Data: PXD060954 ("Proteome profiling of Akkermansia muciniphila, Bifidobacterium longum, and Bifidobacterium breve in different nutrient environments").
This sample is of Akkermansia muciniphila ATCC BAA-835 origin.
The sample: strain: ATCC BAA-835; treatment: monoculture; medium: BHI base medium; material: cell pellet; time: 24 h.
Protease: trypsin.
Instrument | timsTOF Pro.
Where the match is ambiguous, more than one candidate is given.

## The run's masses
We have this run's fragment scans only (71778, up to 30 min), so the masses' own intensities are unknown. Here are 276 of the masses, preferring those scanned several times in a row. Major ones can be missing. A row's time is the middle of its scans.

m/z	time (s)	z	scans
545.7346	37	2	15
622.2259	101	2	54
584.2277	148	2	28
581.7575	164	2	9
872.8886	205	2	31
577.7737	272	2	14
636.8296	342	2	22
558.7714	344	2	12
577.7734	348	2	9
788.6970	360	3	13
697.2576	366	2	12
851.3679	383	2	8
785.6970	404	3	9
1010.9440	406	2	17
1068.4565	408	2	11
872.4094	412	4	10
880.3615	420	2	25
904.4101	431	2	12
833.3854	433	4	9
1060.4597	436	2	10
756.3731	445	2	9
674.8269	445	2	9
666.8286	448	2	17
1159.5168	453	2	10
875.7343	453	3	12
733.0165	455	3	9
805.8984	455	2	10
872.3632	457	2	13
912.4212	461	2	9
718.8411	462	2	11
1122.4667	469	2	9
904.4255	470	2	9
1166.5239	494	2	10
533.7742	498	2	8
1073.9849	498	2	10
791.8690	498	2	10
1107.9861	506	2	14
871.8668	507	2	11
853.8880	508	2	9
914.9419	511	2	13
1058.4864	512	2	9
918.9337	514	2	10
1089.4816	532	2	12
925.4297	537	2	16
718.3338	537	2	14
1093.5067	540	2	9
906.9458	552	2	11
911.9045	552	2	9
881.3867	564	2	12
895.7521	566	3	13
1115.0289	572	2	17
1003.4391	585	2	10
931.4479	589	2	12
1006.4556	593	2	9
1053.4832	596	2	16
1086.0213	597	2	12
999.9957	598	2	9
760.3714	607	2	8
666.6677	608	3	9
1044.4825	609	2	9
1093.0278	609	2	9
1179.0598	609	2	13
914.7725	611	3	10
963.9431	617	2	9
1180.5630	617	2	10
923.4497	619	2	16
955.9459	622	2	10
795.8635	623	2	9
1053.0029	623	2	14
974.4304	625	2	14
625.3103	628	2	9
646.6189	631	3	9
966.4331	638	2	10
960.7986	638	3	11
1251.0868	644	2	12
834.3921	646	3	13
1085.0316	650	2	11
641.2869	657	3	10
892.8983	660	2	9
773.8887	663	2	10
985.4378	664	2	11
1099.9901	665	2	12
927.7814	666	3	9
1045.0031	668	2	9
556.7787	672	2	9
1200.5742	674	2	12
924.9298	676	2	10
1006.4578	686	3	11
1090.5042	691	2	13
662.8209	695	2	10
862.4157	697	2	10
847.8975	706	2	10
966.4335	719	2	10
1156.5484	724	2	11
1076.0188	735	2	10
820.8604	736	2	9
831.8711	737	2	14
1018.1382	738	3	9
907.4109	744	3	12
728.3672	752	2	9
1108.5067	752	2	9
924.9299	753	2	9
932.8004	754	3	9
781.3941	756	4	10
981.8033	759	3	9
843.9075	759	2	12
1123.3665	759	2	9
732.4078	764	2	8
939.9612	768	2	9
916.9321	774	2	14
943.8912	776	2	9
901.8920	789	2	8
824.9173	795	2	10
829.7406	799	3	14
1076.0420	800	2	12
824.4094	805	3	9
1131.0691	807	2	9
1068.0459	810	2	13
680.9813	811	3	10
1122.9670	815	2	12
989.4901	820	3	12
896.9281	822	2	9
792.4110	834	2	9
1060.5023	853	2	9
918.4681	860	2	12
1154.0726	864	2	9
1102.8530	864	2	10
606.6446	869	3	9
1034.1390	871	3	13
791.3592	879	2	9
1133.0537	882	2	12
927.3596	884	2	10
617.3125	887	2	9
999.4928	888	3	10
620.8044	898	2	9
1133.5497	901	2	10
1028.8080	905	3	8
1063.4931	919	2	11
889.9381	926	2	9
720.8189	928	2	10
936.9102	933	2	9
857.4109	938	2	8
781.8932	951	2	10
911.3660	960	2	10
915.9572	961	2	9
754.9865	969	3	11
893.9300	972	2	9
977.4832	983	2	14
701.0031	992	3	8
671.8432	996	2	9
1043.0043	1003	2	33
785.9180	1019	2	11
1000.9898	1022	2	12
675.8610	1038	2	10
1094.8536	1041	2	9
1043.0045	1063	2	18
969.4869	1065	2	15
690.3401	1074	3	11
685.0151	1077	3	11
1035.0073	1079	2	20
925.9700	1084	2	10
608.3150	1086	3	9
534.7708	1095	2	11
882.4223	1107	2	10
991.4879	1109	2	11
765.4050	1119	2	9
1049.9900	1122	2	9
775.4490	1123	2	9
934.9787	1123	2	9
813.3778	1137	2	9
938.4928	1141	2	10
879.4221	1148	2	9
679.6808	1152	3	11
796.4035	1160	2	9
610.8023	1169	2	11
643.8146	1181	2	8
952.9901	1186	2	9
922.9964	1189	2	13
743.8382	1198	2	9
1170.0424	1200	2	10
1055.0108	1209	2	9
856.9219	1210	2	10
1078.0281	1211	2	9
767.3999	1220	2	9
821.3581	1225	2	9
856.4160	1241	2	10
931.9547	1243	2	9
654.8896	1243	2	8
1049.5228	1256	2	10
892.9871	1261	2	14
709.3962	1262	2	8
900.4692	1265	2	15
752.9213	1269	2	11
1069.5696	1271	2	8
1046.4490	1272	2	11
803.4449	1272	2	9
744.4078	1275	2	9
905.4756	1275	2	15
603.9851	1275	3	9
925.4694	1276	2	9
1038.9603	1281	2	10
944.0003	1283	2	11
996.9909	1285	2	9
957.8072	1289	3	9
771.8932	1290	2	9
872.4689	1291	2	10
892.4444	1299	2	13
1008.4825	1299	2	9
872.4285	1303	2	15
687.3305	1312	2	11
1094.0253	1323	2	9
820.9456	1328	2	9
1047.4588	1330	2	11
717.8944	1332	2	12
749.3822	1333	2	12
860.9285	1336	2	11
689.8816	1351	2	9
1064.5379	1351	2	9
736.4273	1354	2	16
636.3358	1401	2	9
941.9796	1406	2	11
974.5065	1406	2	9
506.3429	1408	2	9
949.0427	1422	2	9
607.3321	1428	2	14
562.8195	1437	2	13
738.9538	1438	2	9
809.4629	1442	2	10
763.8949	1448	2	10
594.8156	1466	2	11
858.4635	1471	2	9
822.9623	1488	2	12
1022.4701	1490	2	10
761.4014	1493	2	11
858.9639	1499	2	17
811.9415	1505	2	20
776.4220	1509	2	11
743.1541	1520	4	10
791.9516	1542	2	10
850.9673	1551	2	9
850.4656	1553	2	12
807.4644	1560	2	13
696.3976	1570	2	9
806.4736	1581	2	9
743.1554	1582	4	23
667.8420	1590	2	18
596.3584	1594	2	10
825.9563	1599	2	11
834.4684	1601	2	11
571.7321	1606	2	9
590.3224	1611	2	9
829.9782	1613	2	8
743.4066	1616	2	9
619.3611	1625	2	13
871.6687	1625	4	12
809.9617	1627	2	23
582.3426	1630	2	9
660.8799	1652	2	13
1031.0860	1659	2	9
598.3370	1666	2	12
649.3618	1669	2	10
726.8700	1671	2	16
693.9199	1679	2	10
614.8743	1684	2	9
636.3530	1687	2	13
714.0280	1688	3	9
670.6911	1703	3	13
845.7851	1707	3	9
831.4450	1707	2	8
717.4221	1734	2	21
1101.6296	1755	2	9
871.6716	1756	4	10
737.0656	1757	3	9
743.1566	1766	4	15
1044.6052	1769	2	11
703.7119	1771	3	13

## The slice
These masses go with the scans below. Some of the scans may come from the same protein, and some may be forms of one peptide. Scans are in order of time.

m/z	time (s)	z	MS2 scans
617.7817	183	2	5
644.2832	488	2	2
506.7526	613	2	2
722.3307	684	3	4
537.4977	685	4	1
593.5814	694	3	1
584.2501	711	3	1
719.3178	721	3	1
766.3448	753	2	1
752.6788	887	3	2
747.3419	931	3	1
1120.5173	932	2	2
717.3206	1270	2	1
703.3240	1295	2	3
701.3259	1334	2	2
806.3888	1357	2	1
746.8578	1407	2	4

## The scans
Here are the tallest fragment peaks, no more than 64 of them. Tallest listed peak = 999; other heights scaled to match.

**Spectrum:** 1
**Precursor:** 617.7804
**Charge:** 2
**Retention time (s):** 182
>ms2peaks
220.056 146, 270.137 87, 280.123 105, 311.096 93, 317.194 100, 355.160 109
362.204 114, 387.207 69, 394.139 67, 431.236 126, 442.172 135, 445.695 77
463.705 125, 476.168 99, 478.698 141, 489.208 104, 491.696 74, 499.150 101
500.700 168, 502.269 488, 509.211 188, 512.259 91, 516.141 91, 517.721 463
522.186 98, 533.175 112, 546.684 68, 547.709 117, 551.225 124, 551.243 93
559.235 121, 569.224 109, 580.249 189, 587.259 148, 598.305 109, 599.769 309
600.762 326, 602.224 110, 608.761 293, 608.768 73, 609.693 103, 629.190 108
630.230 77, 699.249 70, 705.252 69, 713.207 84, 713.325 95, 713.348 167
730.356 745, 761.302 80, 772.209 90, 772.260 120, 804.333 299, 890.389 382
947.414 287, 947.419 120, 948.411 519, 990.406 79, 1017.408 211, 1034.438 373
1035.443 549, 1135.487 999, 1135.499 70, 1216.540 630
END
Candidate sequences:
1. VTSGC(cam)NNANAAR, 99%
From: Glycoside hydrolase family 2 sugar binding (Amuc_0290, B2UMS6)
Peak identities: 1135.49 -> y11, 730.36 -> y7, 502.27 -> y5, 517.72 -> y10^2, 890.39 -> y8, 1034.44 -> y10, 804.33 -> b8, 947.41 -> y9, 1017.41 -> y10-NH3, 509.21 -> y10-NH3^2, 431.24 -> y4, 559.24 -> y11-H2O^2, 602.22 -> b6-NH3, 317.19 -> y3, 713.33 -> y7-NH3, 445.70 -> y8^2, 608.77 -> prec-H2O^2

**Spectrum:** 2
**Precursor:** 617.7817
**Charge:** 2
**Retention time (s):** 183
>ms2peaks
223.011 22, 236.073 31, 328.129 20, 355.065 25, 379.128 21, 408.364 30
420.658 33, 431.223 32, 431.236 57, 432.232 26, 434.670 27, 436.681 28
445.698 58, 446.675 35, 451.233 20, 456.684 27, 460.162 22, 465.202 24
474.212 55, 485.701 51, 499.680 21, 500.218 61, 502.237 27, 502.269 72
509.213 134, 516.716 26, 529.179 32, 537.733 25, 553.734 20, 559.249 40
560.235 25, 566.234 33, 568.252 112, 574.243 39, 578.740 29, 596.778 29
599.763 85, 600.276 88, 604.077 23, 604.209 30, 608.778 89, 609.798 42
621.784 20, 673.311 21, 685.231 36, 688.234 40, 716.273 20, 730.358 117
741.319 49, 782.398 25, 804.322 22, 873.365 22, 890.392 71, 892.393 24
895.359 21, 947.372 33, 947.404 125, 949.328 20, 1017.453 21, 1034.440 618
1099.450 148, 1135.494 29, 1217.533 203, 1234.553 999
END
The same precursor as scan 1 and at about the same time. The peaks in common include scan 1's y4, y5, y7, y8, y8^2, y9, y10 and y11.
Candidate sequences:
1. VTSGC(cam)NNANAAR, 99%
From: Glycoside hydrolase family 2 sugar binding (Amuc_0290, B2UMS6)
Peak identities: 1234.55 -> prec, 1034.44 -> y10, 509.21 -> y10-NH3^2, 947.40 -> y9, 730.36 -> y7, 568.25 -> y11^2, 608.78 -> prec-H2O^2, 502.27 -> y5, 890.39 -> y8, 445.70 -> y8^2, 431.24 -> y4, 474.21 -> y9^2, 559.25 -> y11-H2O^2, 1135.49 -> y11, 804.32 -> b8, 460.16 -> int. C(cam)NNA, 873.37 -> y8-NH3, 716.27 -> b7-NH3

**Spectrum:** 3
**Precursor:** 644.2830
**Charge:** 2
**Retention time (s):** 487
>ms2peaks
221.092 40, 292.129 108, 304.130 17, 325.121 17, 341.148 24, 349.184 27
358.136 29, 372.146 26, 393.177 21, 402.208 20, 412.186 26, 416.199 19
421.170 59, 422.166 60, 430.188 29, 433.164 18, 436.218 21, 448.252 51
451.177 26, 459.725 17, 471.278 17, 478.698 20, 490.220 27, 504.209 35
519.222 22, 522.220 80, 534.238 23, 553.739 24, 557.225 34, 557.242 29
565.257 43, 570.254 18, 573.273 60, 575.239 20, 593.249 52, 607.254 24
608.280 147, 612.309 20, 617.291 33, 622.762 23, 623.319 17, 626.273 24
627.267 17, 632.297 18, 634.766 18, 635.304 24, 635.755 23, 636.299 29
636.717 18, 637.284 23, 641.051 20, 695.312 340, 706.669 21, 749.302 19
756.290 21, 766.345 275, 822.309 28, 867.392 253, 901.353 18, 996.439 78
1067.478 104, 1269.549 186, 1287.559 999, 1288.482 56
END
Candidate sequences:
1. YGAETASC(cam)VSSR, 99%
From: Glycoside hydrolase family 2 sugar binding (Amuc_0290, B2UMS6)
Peak identities: 1287.56 -> prec, 695.31 -> y6, 766.35 -> y7, 867.39 -> y8, 608.28 -> y5, 292.13 -> b3, 1067.48 -> y10, 522.22 -> b5, 996.44 -> y9, 421.17 -> b4, 593.25 -> b6, 448.25 -> y4, 565.26 -> a6, 221.09 -> b2, 504.21 -> b5-H2O, 822.31 -> b8-H2O, 490.22 -> y9-NH3^2, 349.18 -> y3, 553.74 -> y11-H2O^2, 534.24 -> y10^2, 393.18 -> a4, 575.24 -> b6-H2O

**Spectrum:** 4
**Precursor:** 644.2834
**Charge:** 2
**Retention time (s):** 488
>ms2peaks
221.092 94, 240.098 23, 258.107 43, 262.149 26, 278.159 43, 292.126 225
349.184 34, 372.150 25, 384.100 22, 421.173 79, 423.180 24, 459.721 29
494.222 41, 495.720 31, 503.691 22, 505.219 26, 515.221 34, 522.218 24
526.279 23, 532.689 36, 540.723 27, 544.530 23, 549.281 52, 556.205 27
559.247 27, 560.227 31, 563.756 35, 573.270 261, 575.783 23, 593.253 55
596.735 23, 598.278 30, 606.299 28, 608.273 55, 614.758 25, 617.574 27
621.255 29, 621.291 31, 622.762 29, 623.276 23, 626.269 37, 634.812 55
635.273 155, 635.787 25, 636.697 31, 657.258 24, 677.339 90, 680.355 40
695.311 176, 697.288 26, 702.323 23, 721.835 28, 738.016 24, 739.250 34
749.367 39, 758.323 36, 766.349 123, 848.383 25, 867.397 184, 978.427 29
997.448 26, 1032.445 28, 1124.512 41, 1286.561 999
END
The same precursor as scan 3 and at about the same time. Shared peaks include scan 3's b4, b5, b6, y3, y5, y6, y7 and y8.
Candidate sequences:
1. YGAETASC(cam)VSSR, 99%
From: Glycoside hydrolase family 2 sugar binding (Amuc_0290, B2UMS6)
Peak identities: 292.13 -> b3, 867.40 -> y8, 695.31 -> y6, 635.27 -> prec-H2O^2, 766.35 -> y7, 221.09 -> b2, 421.17 -> b4, 593.25 -> b6, 608.27 -> y5, 258.11 -> int. GAE, 1124.51 -> y11, 494.22 -> a5, 349.18 -> y3, 978.43 -> y9-H2O, 262.15 -> y2, 522.22 -> b5, 240.10 -> int. GAE-H2O

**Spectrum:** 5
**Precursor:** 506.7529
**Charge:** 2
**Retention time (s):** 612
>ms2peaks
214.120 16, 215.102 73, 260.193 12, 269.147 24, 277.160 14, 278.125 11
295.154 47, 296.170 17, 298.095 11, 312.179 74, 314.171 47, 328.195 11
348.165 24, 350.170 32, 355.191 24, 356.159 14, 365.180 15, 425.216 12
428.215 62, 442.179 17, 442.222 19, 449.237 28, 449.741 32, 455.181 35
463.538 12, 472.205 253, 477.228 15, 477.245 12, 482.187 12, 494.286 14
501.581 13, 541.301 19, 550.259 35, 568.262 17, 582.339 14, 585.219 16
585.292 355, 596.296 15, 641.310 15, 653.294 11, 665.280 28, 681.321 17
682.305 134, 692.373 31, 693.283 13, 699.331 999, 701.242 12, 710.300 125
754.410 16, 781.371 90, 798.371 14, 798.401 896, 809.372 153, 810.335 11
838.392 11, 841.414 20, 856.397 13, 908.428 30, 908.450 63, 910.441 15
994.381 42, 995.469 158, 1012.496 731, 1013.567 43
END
Candidate sequences:
1. DVVNLC(cam)HR, 99%
From: Glycoside hydrolase family 2 sugar binding (Amuc_0290, B2UMS6)
Peak identities: 699.33 -> y5, 798.40 -> y6, 1012.50 -> prec, 585.29 -> y4, 472.21 -> y3, 682.31 -> y5-NH3, 781.37 -> y6-NH3, 312.18 -> y2, 215.10 -> b2, 428.22 -> b4, 295.15 -> y2-NH3, 314.17 -> b3, 455.18 -> y3-NH3, 350.17 -> y5^2, 449.24 -> y7^2, 541.30 -> b5, 568.26 -> y4-NH3, 214.12 -> int. VN, 838.39 -> b7, 298.10 -> int. C(cam)H

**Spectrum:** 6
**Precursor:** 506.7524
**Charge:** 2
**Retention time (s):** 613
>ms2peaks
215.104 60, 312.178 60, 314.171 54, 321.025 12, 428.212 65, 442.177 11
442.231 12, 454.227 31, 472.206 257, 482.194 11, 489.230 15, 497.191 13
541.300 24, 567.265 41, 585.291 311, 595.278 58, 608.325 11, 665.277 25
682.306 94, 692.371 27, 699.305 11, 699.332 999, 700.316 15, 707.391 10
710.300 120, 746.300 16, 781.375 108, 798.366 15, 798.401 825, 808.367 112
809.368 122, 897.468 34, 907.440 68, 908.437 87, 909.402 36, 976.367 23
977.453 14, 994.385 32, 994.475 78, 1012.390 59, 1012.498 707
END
The same precursor as scan 5 and at about the same time. Shared peaks include scan 5's b3, b4, b5, y2, y3, y4, y5 and y6.
Candidate sequences:
1. DVVNLC(cam)HR, 99%
From: Glycoside hydrolase family 2 sugar binding (Amuc_0290, B2UMS6)
Peak identities: 699.33 -> y5, 798.40 -> y6, 1012.50 -> prec, 585.29 -> y4, 472.21 -> y3, 781.38 -> y6-NH3, 682.31 -> y5-NH3, 428.21 -> b4, 215.10 -> b2, 312.18 -> y2, 314.17 -> b3, 897.47 -> y7, 541.30 -> b5

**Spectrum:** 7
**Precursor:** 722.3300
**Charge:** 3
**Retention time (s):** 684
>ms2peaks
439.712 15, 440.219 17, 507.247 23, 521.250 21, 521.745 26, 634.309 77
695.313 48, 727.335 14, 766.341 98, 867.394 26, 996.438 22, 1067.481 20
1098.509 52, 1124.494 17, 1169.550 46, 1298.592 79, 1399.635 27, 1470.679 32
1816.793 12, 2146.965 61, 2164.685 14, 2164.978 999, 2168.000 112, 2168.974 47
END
Compared with scan 4, the neutral mass is about 877.42 Da heavier. The peaks in common include that scan's y6, y7, y8 and y11. Shifted by that mass: scan 4's b2 to 1098.51 (b9 here), b3 to 1169.55 (b10 here), b4 to 1298.59 (b11 here), b5 to 1399.64 (b12 here), b6 to 1470.68 (b13 here).
Candidate sequences:
1. DRPHQPFYGAETASC(cam)VSSR, 99%
From: Glycoside hydrolase family 2 sugar binding (Amuc_0290, B2UMS6)
Peak identities: 2164.98 -> prec, 766.34 -> y7, 1298.59 -> b11, 634.31 -> b5, 1098.51 -> b9, 695.31 -> y6, 1169.55 -> b10, 1470.68 -> b13, 1399.64 -> b12, 867.39 -> y8, 996.44 -> y9, 521.25 -> b8^2, 1067.48 -> y10, 1124.49 -> y11, 439.71 -> b7^2, 727.34 -> b13-NH3^2, 1816.79 -> b16

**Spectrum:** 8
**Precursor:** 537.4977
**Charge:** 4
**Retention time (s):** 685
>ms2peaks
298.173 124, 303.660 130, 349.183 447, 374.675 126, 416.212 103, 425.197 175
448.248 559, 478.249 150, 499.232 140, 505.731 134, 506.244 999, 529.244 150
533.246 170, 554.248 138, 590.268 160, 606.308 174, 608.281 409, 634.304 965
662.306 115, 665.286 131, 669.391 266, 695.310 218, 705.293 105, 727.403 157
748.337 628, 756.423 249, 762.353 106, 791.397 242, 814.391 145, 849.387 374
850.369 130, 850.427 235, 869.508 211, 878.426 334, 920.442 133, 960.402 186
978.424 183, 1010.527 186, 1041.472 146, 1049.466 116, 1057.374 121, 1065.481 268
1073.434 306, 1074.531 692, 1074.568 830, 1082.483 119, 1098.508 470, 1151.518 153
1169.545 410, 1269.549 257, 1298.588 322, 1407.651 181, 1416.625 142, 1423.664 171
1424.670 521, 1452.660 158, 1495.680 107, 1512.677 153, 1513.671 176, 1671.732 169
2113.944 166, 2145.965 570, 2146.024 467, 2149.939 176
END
Candidate sequences:
1. DRPHQPFYGAETAS(-h2o)C(cam)VSSR, 40%
2. DRPHQPFYGAET(-h2o)ASC(cam)VSSR, 20%
These differ only in where the modification sits.
From: Glycoside hydrolase family 2 sugar binding (Amuc_0290, B2UMS6), if the peptide is right
Peak identities (top candidate): 506.24 -> b4, 634.30 -> b5, 748.34 -> y7, 448.25 -> y4, 1098.51 -> b9, 349.18 -> y3, 1169.55 -> b10, 608.28 -> y5, 849.39 -> y8, 878.43 -> b7, 1298.59 -> b11, 1269.55 -> y12, 850.43 -> a7, 978.42 -> y9, 1513.67 -> y14, 425.20 -> y8^2, 606.31 -> a5, 533.25 -> prec-NH3^4, 590.27 -> y5-H2O, 1452.66 -> b13-H2O, 478.25 -> a4, 1416.63 -> y13, 850.37 -> b15^2, 374.68 -> y7^2, 1049.47 -> y10

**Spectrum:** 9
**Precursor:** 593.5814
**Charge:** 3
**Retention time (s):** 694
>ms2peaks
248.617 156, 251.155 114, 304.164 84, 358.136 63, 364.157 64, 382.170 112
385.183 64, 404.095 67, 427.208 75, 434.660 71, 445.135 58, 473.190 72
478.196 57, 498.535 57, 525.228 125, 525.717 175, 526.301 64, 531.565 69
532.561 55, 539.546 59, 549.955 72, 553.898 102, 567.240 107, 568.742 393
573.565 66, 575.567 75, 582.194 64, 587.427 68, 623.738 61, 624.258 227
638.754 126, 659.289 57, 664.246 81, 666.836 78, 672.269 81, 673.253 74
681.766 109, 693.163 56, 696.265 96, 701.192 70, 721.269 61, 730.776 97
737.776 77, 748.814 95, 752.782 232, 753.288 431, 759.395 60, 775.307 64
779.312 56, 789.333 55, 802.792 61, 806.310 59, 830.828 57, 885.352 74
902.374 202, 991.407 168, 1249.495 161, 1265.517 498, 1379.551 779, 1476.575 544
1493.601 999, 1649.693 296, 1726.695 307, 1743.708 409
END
Candidate sequences:
1. EGVNNESFNEW(diox)HER, 85%
From: Glycoside hydrolase family 2 sugar binding (Amuc_0290, B2UMS6)
Peak identities: 1493.60 -> y11, 1379.55 -> y10, 1476.58 -> y11-NH3, 1265.52 -> y9, 568.74 -> y8^2, 1649.69 -> y13, 624.26 -> y9-H2O^2, 902.37 -> y6, 991.41 -> b9, 525.23 -> y7^2, 382.17 -> b4-H2O, 681.77 -> y10-NH3^2, 304.16 -> y2, 885.35 -> y6-NH3, 531.57 -> y12^3, 385.18 -> int. GVNN, 358.14 -> int. NNE, 659.29 -> y4, 478.20 -> int. NESF

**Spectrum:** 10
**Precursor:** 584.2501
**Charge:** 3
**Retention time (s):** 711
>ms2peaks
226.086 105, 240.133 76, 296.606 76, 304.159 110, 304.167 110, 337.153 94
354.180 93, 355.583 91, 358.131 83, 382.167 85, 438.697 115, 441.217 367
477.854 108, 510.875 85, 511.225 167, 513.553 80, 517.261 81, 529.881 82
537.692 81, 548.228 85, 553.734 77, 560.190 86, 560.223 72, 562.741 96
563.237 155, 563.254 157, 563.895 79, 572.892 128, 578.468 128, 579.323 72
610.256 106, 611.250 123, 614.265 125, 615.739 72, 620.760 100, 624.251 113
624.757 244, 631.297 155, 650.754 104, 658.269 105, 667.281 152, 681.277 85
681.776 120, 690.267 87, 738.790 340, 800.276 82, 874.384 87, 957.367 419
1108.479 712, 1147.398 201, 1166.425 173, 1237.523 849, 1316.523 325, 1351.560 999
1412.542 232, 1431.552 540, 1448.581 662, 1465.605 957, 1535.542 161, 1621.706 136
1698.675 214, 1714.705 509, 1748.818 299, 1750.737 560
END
Against scan 9, the neutral mass is about 27.99 Da lighter. The peaks in common include that scan's y2. Moved by the same mass, divided by the ion's charge: that scan's y4 to 631.30, y6 to 874.38, y7^2 to 511.23, y9 to 1237.52, y10 to 1351.56.
Candidate sequences:
1. EGVNNESFNEW(kyn)HER, 90%
From: Glycoside hydrolase family 2 sugar binding (Amuc_0290, B2UMS6)
Peak identities: 1351.56 -> y10, 1465.61 -> y11, 1237.52 -> y9, 1108.48 -> y8, 1448.58 -> y11-NH3, 1750.74 -> prec, 441.22 -> y3, 511.23 -> y7^2, 631.30 -> y4, 667.28 -> y10-H2O^2, 1621.71 -> y13, 614.27 -> y4-NH3, 304.16 -> y2, 610.26 -> y9-H2O^2, 874.38 -> y6, 382.17 -> b4-H2O

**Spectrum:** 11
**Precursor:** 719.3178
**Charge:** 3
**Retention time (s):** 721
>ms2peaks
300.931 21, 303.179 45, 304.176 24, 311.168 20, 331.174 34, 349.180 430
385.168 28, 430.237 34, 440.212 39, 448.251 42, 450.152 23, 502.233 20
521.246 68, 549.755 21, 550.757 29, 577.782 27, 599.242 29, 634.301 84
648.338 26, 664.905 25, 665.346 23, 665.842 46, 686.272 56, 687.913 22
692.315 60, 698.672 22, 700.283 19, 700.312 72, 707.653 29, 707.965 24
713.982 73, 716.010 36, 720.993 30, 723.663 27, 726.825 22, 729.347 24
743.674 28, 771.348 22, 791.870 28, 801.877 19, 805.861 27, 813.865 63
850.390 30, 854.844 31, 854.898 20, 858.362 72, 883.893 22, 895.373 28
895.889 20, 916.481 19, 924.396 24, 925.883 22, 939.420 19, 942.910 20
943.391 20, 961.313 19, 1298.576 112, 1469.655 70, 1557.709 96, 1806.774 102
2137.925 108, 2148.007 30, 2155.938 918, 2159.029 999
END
Relative to scan 7, the neutral mass is about 9.04 Da lighter. The peaks in common include scan 7's b5, b8^2 and b11. Moved by the same mass: that scan's y6 to 686.27, y8 to 858.36.
Candidate sequences:
1. DRPHQPFYGAETASC(triox)VSSR, 90%
From: Glycoside hydrolase family 2 sugar binding (Amuc_0290, B2UMS6)
Peak identities: 2155.94 -> prec, 349.18 -> y3, 1298.58 -> b11, 1557.71 -> b14, 634.30 -> b5, 700.31 -> b12^2, 858.36 -> y8, 521.25 -> b8^2, 686.27 -> y6, 448.25 -> y4, 430.24 -> y4-H2O, 331.17 -> y3-H2O, 854.84 -> b15^2, 599.24 -> y5, 895.37 -> b16-H2O^2, 726.83 -> b13-H2O^2, 549.76 -> b9^2, 895.89 -> b16-NH3^2, 942.91 -> y17^2

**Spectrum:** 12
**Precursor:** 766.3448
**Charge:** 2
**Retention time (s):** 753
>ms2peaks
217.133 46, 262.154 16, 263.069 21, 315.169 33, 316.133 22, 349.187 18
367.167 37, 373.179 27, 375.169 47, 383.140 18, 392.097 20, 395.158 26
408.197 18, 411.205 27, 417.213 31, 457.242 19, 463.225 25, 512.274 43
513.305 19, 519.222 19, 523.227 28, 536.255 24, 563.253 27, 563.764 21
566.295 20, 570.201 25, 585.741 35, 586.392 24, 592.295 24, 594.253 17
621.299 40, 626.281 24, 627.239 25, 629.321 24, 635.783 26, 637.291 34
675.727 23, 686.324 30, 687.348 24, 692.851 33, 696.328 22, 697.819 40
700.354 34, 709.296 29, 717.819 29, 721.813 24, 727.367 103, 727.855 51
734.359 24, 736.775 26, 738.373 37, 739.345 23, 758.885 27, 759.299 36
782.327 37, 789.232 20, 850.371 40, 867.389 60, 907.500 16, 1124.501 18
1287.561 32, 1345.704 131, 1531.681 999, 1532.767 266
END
Against scan 4, the neutral mass is about 244.12 Da heavier. Recurring here: scan 4's y2, y3, y8 and y11. Shifted by that mass: scan 4's b3 to 536.26 (b5 here).
Candidate sequences:
1. PFYGAETASC(cam)VSSR, 80%
From: Glycoside hydrolase family 2 sugar binding (Amuc_0290, B2UMS6), if the peptide is right
Peak identities: 867.39 -> y8, 375.17 -> y7-NH3^2, 217.13 -> a2, 850.37 -> y8-NH3, 1287.56 -> y12, 717.82 -> y13^2, 709.30 -> y13-NH3^2, 635.78 -> y12-NH3^2, 536.26 -> b5, 349.19 -> y3, 408.20 -> b3, 1124.50 -> y11, 262.15 -> y2

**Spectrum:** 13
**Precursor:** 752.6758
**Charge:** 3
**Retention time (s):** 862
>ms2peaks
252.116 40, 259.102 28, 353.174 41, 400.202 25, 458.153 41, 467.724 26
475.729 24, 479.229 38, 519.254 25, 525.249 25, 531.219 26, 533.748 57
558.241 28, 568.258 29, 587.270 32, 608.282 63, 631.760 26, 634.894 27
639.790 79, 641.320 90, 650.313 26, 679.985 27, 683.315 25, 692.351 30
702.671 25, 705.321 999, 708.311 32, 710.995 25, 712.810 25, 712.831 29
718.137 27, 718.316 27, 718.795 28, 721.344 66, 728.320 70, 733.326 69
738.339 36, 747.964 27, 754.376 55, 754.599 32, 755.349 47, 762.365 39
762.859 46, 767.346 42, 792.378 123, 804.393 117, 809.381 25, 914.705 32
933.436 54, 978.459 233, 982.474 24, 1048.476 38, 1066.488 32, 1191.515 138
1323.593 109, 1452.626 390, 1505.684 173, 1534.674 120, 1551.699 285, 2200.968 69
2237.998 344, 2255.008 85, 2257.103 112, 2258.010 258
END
Candidate sequences:
1. NHPC(cam)VIAWSSGNEVPEQGM(ox)K, 90%
From: Glycoside hydrolase family 2 sugar binding (Amuc_0290, B2UMS6)
Peak identities: 705.32 -> y6, 1452.63 -> b13, 1551.70 -> b14, 978.46 -> b8, 1191.52 -> y11, 792.38 -> b7, 1534.67 -> b14-NH3, 804.39 -> y7, 1323.59 -> b12, 641.32 -> y6-CH4SO, 639.79 -> y12^2, 721.34 -> b6, 608.28 -> y5, 933.44 -> y8, 767.35 -> b14-H2O^2, 479.23 -> y4, 1048.48 -> b9-NH3, 587.27 -> y11-H2O^2, 568.26 -> b10-NH3^2, 259.10 -> int. SGN, 718.32 -> b13-NH3^2

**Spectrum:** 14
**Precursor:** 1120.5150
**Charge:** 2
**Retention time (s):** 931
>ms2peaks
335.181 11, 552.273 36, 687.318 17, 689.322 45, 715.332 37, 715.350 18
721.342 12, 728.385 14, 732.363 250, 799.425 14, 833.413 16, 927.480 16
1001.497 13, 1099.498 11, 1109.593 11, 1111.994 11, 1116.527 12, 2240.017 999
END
Candidate sequences:
1. NHPC(cam)VIAWSSGNEVPEQGMK, 60%
From: Glycoside hydrolase family 2 sugar binding (Amuc_0290, B2UMS6), if the peptide is right
Peak identities: 2240.02 -> prec, 689.32 -> y6, 721.34 -> b6, 335.18 -> y3, 1111.99 -> prec-NH3^2

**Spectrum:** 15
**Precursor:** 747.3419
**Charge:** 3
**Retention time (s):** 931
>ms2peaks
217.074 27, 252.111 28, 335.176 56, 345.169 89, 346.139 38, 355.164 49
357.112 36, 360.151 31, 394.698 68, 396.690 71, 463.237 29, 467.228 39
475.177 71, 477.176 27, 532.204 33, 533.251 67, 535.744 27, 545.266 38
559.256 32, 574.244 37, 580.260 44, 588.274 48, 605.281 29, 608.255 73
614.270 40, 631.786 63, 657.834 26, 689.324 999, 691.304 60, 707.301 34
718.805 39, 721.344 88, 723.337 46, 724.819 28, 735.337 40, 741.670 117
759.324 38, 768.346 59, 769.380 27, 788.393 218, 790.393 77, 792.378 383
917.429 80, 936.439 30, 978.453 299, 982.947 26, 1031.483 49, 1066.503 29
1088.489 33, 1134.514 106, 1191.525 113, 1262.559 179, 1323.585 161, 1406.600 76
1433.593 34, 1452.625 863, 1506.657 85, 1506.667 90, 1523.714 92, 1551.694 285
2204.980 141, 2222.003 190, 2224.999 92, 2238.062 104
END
Relative to scan 13, this peptide measures about 16.00 Da lighter. Shared peaks include scan 13's b6, b7, b8, b12, b13 and b14. Moved by the same mass, divided by the ion's charge: that scan's y4 to 463.24, y6 to 689.32, y7 to 788.39, y8 to 917.43, y12^2 to 631.79.
Candidate sequences:
1. NHPC(cam)VIAWSSGNEVPEQGMK, 99%
From: Glycoside hydrolase family 2 sugar binding (Amuc_0290, B2UMS6)
Peak identities: 689.32 -> y6, 1452.63 -> b13, 792.38 -> b7, 978.45 -> b8, 1551.69 -> b14, 788.39 -> y7, 1262.56 -> y12, 1323.59 -> b12, 741.67 -> prec-NH3^3, 1191.53 -> b11-H2O, 1134.51 -> b10-H2O, 345.17 -> y6^2, 721.34 -> b6, 917.43 -> y8, 608.26 -> b5, 396.69 -> b7^2, 394.70 -> y7^2, 533.25 -> b9^2, 631.79 -> y12^2, 335.18 -> y3, 1031.48 -> y9, 588.27 -> y11^2, 580.26 -> a5, 1088.49 -> y10, 463.24 -> y4, 605.28 -> b11^2, 724.82 -> y13^2, 252.11 -> b2, 535.74 -> y10-H2O^2

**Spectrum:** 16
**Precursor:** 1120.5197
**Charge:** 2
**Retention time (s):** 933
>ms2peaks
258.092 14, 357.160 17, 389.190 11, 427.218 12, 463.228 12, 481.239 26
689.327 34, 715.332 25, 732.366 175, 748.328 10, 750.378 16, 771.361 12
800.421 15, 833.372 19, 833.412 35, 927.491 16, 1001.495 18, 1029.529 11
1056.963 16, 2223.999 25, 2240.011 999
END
Candidate sequences:
1. NHPC(cam)VIAWSSGNEVPEQGMK, 60%
From: Glycoside hydrolase family 2 sugar binding (Amuc_0290, B2UMS6), if the peptide is right
Peak identities: 2240.01 -> prec, 689.33 -> y6, 463.23 -> y4, 771.36 -> y7-NH3

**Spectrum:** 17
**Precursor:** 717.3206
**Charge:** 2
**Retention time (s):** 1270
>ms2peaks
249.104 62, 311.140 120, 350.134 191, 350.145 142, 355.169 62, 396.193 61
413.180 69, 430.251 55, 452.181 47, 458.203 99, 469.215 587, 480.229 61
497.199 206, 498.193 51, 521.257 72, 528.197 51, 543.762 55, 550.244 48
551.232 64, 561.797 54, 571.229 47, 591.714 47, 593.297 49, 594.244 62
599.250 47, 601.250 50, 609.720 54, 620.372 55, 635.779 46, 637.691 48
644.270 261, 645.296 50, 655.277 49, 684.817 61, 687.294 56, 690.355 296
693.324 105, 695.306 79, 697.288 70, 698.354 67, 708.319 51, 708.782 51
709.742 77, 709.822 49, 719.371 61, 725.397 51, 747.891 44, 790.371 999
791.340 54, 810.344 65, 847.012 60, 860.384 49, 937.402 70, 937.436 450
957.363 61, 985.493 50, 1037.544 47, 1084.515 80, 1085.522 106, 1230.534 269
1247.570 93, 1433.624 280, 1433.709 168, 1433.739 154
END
Candidate sequences:
1. GEYFFPVDW(diox)NK, 85%
From: Glycoside hydrolase family 2 sugar binding (Amuc_0290, B2UMS6)
Peak identities: 790.37 -> y6, 469.22 -> y7^2, 937.44 -> y7, 1433.62 -> prec, 1230.53 -> y9-NH3, 644.27 -> b5, 497.20 -> b4, 350.13 -> b3, 311.14 -> int. YF, 1085.52 -> y8 isotope, 693.32 -> y5, 458.20 -> int. YFF, 1247.57 -> y9, 1084.52 -> y8, 937.40 -> b8-H2O, 594.24 -> y4, 708.32 -> prec-H2O^2

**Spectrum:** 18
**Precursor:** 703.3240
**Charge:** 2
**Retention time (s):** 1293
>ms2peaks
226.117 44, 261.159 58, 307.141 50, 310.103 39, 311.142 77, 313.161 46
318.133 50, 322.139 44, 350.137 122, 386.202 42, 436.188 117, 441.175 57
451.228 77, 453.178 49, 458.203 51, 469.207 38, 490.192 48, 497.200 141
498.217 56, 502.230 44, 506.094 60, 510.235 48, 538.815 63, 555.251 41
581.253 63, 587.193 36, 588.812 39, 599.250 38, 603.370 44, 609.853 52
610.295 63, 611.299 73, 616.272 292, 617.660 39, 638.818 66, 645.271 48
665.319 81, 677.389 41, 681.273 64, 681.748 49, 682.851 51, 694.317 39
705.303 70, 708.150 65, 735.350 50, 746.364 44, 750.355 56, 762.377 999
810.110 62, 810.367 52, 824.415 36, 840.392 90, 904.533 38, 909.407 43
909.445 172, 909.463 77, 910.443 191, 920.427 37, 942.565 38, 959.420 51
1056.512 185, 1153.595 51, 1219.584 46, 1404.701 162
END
Compared with scan 17, this peptide measures about 27.99 Da lighter. Shared peaks include that scan's b3 and b4. Shifted by that mass: that scan's y5 to 665.32, y6 to 762.38, y7 to 909.45, y8 to 1056.51, y9 to 1219.58.
Candidate sequences:
1. GEYFFPVDW(kyn)NK, 90%
From: Glycoside hydrolase family 2 sugar binding (Amuc_0290, B2UMS6)
Peak identities: 762.38 -> y6, 616.27 -> int. PVDW(kyn)N, 910.44 -> y7 isotope, 1056.51 -> y8, 909.45 -> y7, 497.20 -> b4, 350.14 -> b3, 840.39 -> b7, 665.32 -> y5, 451.23 -> y3, 610.30 -> y9^2, 261.16 -> y2, 1219.58 -> y9, 322.14 -> a3, 502.23 -> int. PVDW(kyn), 694.32 -> prec-H2O^2, 469.21 -> a4

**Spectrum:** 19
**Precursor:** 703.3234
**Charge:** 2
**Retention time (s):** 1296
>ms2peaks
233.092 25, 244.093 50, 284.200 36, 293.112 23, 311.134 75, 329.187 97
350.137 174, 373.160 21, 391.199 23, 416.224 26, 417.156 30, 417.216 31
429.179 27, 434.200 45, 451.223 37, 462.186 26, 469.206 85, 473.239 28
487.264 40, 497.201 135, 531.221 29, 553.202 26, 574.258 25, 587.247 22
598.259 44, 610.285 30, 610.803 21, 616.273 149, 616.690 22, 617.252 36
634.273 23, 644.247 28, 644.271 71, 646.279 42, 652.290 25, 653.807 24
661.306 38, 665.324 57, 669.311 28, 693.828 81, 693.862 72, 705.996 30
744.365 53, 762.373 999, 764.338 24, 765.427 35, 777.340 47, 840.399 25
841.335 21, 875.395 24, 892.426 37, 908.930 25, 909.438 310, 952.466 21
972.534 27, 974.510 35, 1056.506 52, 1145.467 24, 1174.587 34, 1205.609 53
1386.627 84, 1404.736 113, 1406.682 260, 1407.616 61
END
The same precursor as scan 18 and at about the same time. Shared peaks include scan 18's b4, b7, y3, y5, y6, y7, y8 and y9^2.
Candidate sequences:
1. GEYFFPVDW(kyn)NK, 85%
From: Glycoside hydrolase family 2 sugar binding (Amuc_0290, B2UMS6)
Peak identities: 762.37 -> y6, 909.44 -> y7, 350.14 -> b3, 616.27 -> a5, 497.20 -> b4, 469.21 -> a4, 644.27 -> b5, 665.32 -> y5, 744.37 -> y6-H2O, 1056.51 -> y8, 434.20 -> y3-NH3, 451.22 -> y3, 892.43 -> y7-NH3, 610.29 -> y9^2, 840.40 -> b7, 1145.47 -> b9, 293.11 -> int. EY, 587.25 -> int. EYFF

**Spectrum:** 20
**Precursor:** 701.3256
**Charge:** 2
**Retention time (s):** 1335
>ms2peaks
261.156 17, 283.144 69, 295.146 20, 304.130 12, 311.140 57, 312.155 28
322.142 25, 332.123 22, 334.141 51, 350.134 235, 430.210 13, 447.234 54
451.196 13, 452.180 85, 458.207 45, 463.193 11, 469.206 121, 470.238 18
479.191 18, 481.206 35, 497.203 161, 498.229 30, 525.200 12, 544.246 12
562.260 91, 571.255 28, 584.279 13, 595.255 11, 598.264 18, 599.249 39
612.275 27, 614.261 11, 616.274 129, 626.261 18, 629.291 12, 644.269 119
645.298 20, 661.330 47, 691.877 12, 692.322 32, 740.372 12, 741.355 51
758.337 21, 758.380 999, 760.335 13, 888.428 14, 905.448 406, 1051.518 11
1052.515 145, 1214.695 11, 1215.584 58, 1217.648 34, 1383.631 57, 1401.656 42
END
Compared with scan 19, the neutral mass is about 4.00 Da lighter. The peaks in common include scan 19's b3, b4 and b5. Moved by the same mass: that scan's y3 to 447.23, y5 to 661.33, y6 to 758.38, y7 to 905.45, y8 to 1052.52.
Candidate sequences:
1. GEYFFPVDWNK, 99%
From: Glycoside hydrolase family 2 sugar binding (Amuc_0290, B2UMS6)
Peak identities: 758.38 -> y6, 905.45 -> y7, 350.13 -> b3, 497.20 -> b4, 1052.52 -> y8, 616.27 -> a5, 469.21 -> a4, 644.27 -> b5, 562.26 -> y4, 283.14 -> int. YF-CO, 1215.58 -> y9, 311.14 -> int. YF, 447.23 -> y3, 741.36 -> y6-NH3, 661.33 -> y5, 458.21 -> int. YFF, 692.32 -> prec-H2O^2, 312.16 -> int. PVD, 612.28 -> int. PVDWN, 322.14 -> a3, 332.12 -> b3-H2O, 295.15 -> int. FF, 479.19 -> b4-H2O, 626.26 -> b5-H2O, 261.16 -> y2, 888.43 -> y7-NH3, 430.21 -> y3-NH3, 544.25 -> y4-H2O, 740.37 -> y6-H2O

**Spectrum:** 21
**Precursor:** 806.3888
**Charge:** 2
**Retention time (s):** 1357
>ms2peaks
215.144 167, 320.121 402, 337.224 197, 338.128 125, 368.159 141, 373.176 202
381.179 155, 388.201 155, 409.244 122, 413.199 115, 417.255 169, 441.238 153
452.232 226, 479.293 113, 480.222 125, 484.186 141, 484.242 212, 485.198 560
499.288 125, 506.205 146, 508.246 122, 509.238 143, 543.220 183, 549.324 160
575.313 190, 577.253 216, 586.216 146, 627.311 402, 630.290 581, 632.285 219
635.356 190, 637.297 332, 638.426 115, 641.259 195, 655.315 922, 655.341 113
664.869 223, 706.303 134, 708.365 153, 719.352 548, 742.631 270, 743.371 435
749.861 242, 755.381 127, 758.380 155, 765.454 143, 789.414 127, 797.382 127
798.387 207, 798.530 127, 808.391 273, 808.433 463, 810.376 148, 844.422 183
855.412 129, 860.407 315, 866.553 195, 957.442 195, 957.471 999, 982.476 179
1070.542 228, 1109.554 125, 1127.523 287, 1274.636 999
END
Candidate sequences:
1. SSYFGIVDLC(triox)GFKK, 85%
From: Glycoside hydrolase family 2 sugar binding (Amuc_0290, B2UMS6)
Peak identities: 957.47 -> y8, 1274.64 -> y11, 655.32 -> b6, 630.29 -> y5, 485.20 -> b4, 719.35 -> y12^2, 743.37 -> y6, 320.12 -> b3-H2O, 627.31 -> a6, 637.30 -> b6-H2O, 1070.54 -> y9, 982.48 -> b9, 368.16 -> int. YFG, 484.19 -> int. C(triox)GFK, 797.38 -> prec-H2O^2, 338.13 -> b3, 1109.55 -> y10-H2O, 479.29 -> y4

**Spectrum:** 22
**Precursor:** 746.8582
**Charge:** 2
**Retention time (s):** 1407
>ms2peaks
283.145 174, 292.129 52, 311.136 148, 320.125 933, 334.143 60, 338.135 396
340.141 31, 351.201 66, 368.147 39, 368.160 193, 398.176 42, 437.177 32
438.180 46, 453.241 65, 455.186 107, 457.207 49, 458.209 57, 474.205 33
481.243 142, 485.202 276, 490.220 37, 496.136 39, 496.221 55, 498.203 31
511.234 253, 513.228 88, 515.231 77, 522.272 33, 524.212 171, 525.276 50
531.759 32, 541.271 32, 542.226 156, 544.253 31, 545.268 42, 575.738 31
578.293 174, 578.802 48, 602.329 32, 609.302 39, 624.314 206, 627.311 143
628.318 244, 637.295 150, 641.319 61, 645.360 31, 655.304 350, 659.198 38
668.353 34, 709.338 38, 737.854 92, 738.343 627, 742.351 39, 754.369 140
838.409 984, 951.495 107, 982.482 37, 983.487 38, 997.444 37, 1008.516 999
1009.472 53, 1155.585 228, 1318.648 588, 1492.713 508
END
Relative to scan 21, this peptide measures about 119.06 Da lighter. Recurring here: scan 21's b3, b4, b6 and b9. Shifted by that mass: that scan's y5 to 511.23 (y4 here), y6 to 624.31 (y5 here), y8 to 838.41 (y7 here), y9 to 951.50 (y8 here), y11 to 1155.59 (y10 here).
Candidate sequences:
1. SSYFGIVDLC(cam)GFK, 99%
From: Glycoside hydrolase family 2 sugar binding (Amuc_0290, B2UMS6)
Peak identities: 1008.52 -> y9, 838.41 -> y7, 320.13 -> b3-H2O, 738.34 -> prec-NH3^2, 1318.65 -> y11, 1492.71 -> prec, 338.14 -> b3, 655.30 -> b6, 485.20 -> b4, 511.23 -> y4, 1155.59 -> y10, 624.31 -> y5, 368.16 -> int. YFG, 578.29 -> y10^2, 283.15 -> int. YF-CO, 524.21 -> b5-H2O, 542.23 -> b5, 637.30 -> b6-H2O, 311.14 -> int. YF, 627.31 -> a6, 481.24 -> int. YFGI, 754.37 -> b7, 951.50 -> y8, 737.85 -> prec-H2O^2, 351.20 -> y3, 457.21 -> a4, 983.49 -> b9 isotope, 982.48 -> b9

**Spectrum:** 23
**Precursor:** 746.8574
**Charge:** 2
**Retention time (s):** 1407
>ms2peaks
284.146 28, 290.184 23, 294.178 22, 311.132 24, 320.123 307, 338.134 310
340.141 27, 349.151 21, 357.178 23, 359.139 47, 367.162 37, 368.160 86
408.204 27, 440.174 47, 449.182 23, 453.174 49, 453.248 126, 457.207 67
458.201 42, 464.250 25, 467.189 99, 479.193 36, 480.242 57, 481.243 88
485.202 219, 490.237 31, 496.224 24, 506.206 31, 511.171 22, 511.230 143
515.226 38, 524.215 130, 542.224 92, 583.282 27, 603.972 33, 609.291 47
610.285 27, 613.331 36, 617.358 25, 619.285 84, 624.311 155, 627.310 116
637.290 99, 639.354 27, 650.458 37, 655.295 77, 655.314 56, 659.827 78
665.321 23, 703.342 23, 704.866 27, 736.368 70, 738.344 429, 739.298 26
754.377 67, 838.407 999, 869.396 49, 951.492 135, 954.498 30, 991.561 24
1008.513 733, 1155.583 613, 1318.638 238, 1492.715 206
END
Same precursor as scan 22 and at about the same time. Recurring here: that scan's b7, y4, y5, y7, y8, y9, y10 and y11.
Candidate sequences:
1. SSYFGIVDLC(cam)GFK, 99%
From: Glycoside hydrolase family 2 sugar binding (Amuc_0290, B2UMS6)
Peak identities: 838.41 -> y7, 1008.51 -> y9, 1155.58 -> y10, 738.34 -> prec-NH3^2, 338.13 -> b3, 320.12 -> b3-H2O, 1318.64 -> y11, 485.20 -> b4, 1492.72 -> prec, 624.31 -> y5, 511.23 -> y4, 951.49 -> y8, 524.22 -> b5-H2O, 627.31 -> a6, 467.19 -> b4-H2O, 637.29 -> b6-H2O, 542.22 -> b5, 481.24 -> int. YFGI, 368.16 -> int. YFG, 659.83 -> y11^2, 736.37 -> b7-H2O, 754.38 -> b7, 457.21 -> a4, 655.31 -> b6, 869.40 -> b8, 703.34 -> y12^2, 294.18 -> y2

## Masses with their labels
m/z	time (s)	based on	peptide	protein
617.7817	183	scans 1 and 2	VTSGC(cam)NNANAAR	Glycoside hydrolase family 2 sugar binding (B2UMS6)
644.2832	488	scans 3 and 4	YGAETASC(cam)VSSR	Glycoside hydrolase family 2 sugar binding (B2UMS6)
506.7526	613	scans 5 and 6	DVVNLC(cam)HR	Glycoside hydrolase family 2 sugar binding (B2UMS6)
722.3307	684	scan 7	DRPHQPFYGAETASC(cam)VSSR	Glycoside hydrolase family 2 sugar binding (B2UMS6)
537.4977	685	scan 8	DRPHQPFYGAETAS(-h2o)C(cam)VSSR (only a guess)	Glycoside hydrolase family 2 sugar binding (B2UMS6), if the peptide is right
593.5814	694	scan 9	EGVNNESFNEW(diox)HER	Glycoside hydrolase family 2 sugar binding (B2UMS6)
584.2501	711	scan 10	EGVNNESFNEW(kyn)HER	Glycoside hydrolase family 2 sugar binding (B2UMS6)
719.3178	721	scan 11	DRPHQPFYGAETASC(triox)VSSR	Glycoside hydrolase family 2 sugar binding (B2UMS6)
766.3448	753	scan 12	PFYGAETASC(cam)VSSR (uncertain)	Glycoside hydrolase family 2 sugar binding (B2UMS6), if the peptide is right
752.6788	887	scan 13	NHPC(cam)VIAWSSGNEVPEQGM(ox)K	Glycoside hydrolase family 2 sugar binding (B2UMS6)
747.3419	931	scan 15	NHPC(cam)VIAWSSGNEVPEQGMK	Glycoside hydrolase family 2 sugar binding (B2UMS6)
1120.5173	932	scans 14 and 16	NHPC(cam)VIAWSSGNEVPEQGMK (uncertain)	Glycoside hydrolase family 2 sugar binding (B2UMS6), if the peptide is right
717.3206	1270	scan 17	GEYFFPVDW(diox)NK	Glycoside hydrolase family 2 sugar binding (B2UMS6)
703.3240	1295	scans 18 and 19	GEYFFPVDW(kyn)NK	Glycoside hydrolase family 2 sugar binding (B2UMS6)
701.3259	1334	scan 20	GEYFFPVDWNK	Glycoside hydrolase family 2 sugar binding (B2UMS6)
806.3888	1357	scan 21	SSYFGIVDLC(triox)GFKK	Glycoside hydrolase family 2 sugar binding (B2UMS6)
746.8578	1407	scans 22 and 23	SSYFGIVDLC(cam)GFK	Glycoside hydrolase family 2 sugar binding (B2UMS6)

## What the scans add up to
- Scans 1, 2, 3, 4, 5, 6, 7, 9, 10, 11, 13, 15, 17, 18, 19, 20, 21, 22 and 23: 9 peptides of Glycoside hydrolase family 2 sugar binding (Amuc_0290, B2UMS6). These scans cover residues 537-558, 561-580, 602-613, 638-667 and 755-768 of its 986 residues. Scans 8, 12, 14 and 16 may belong here too.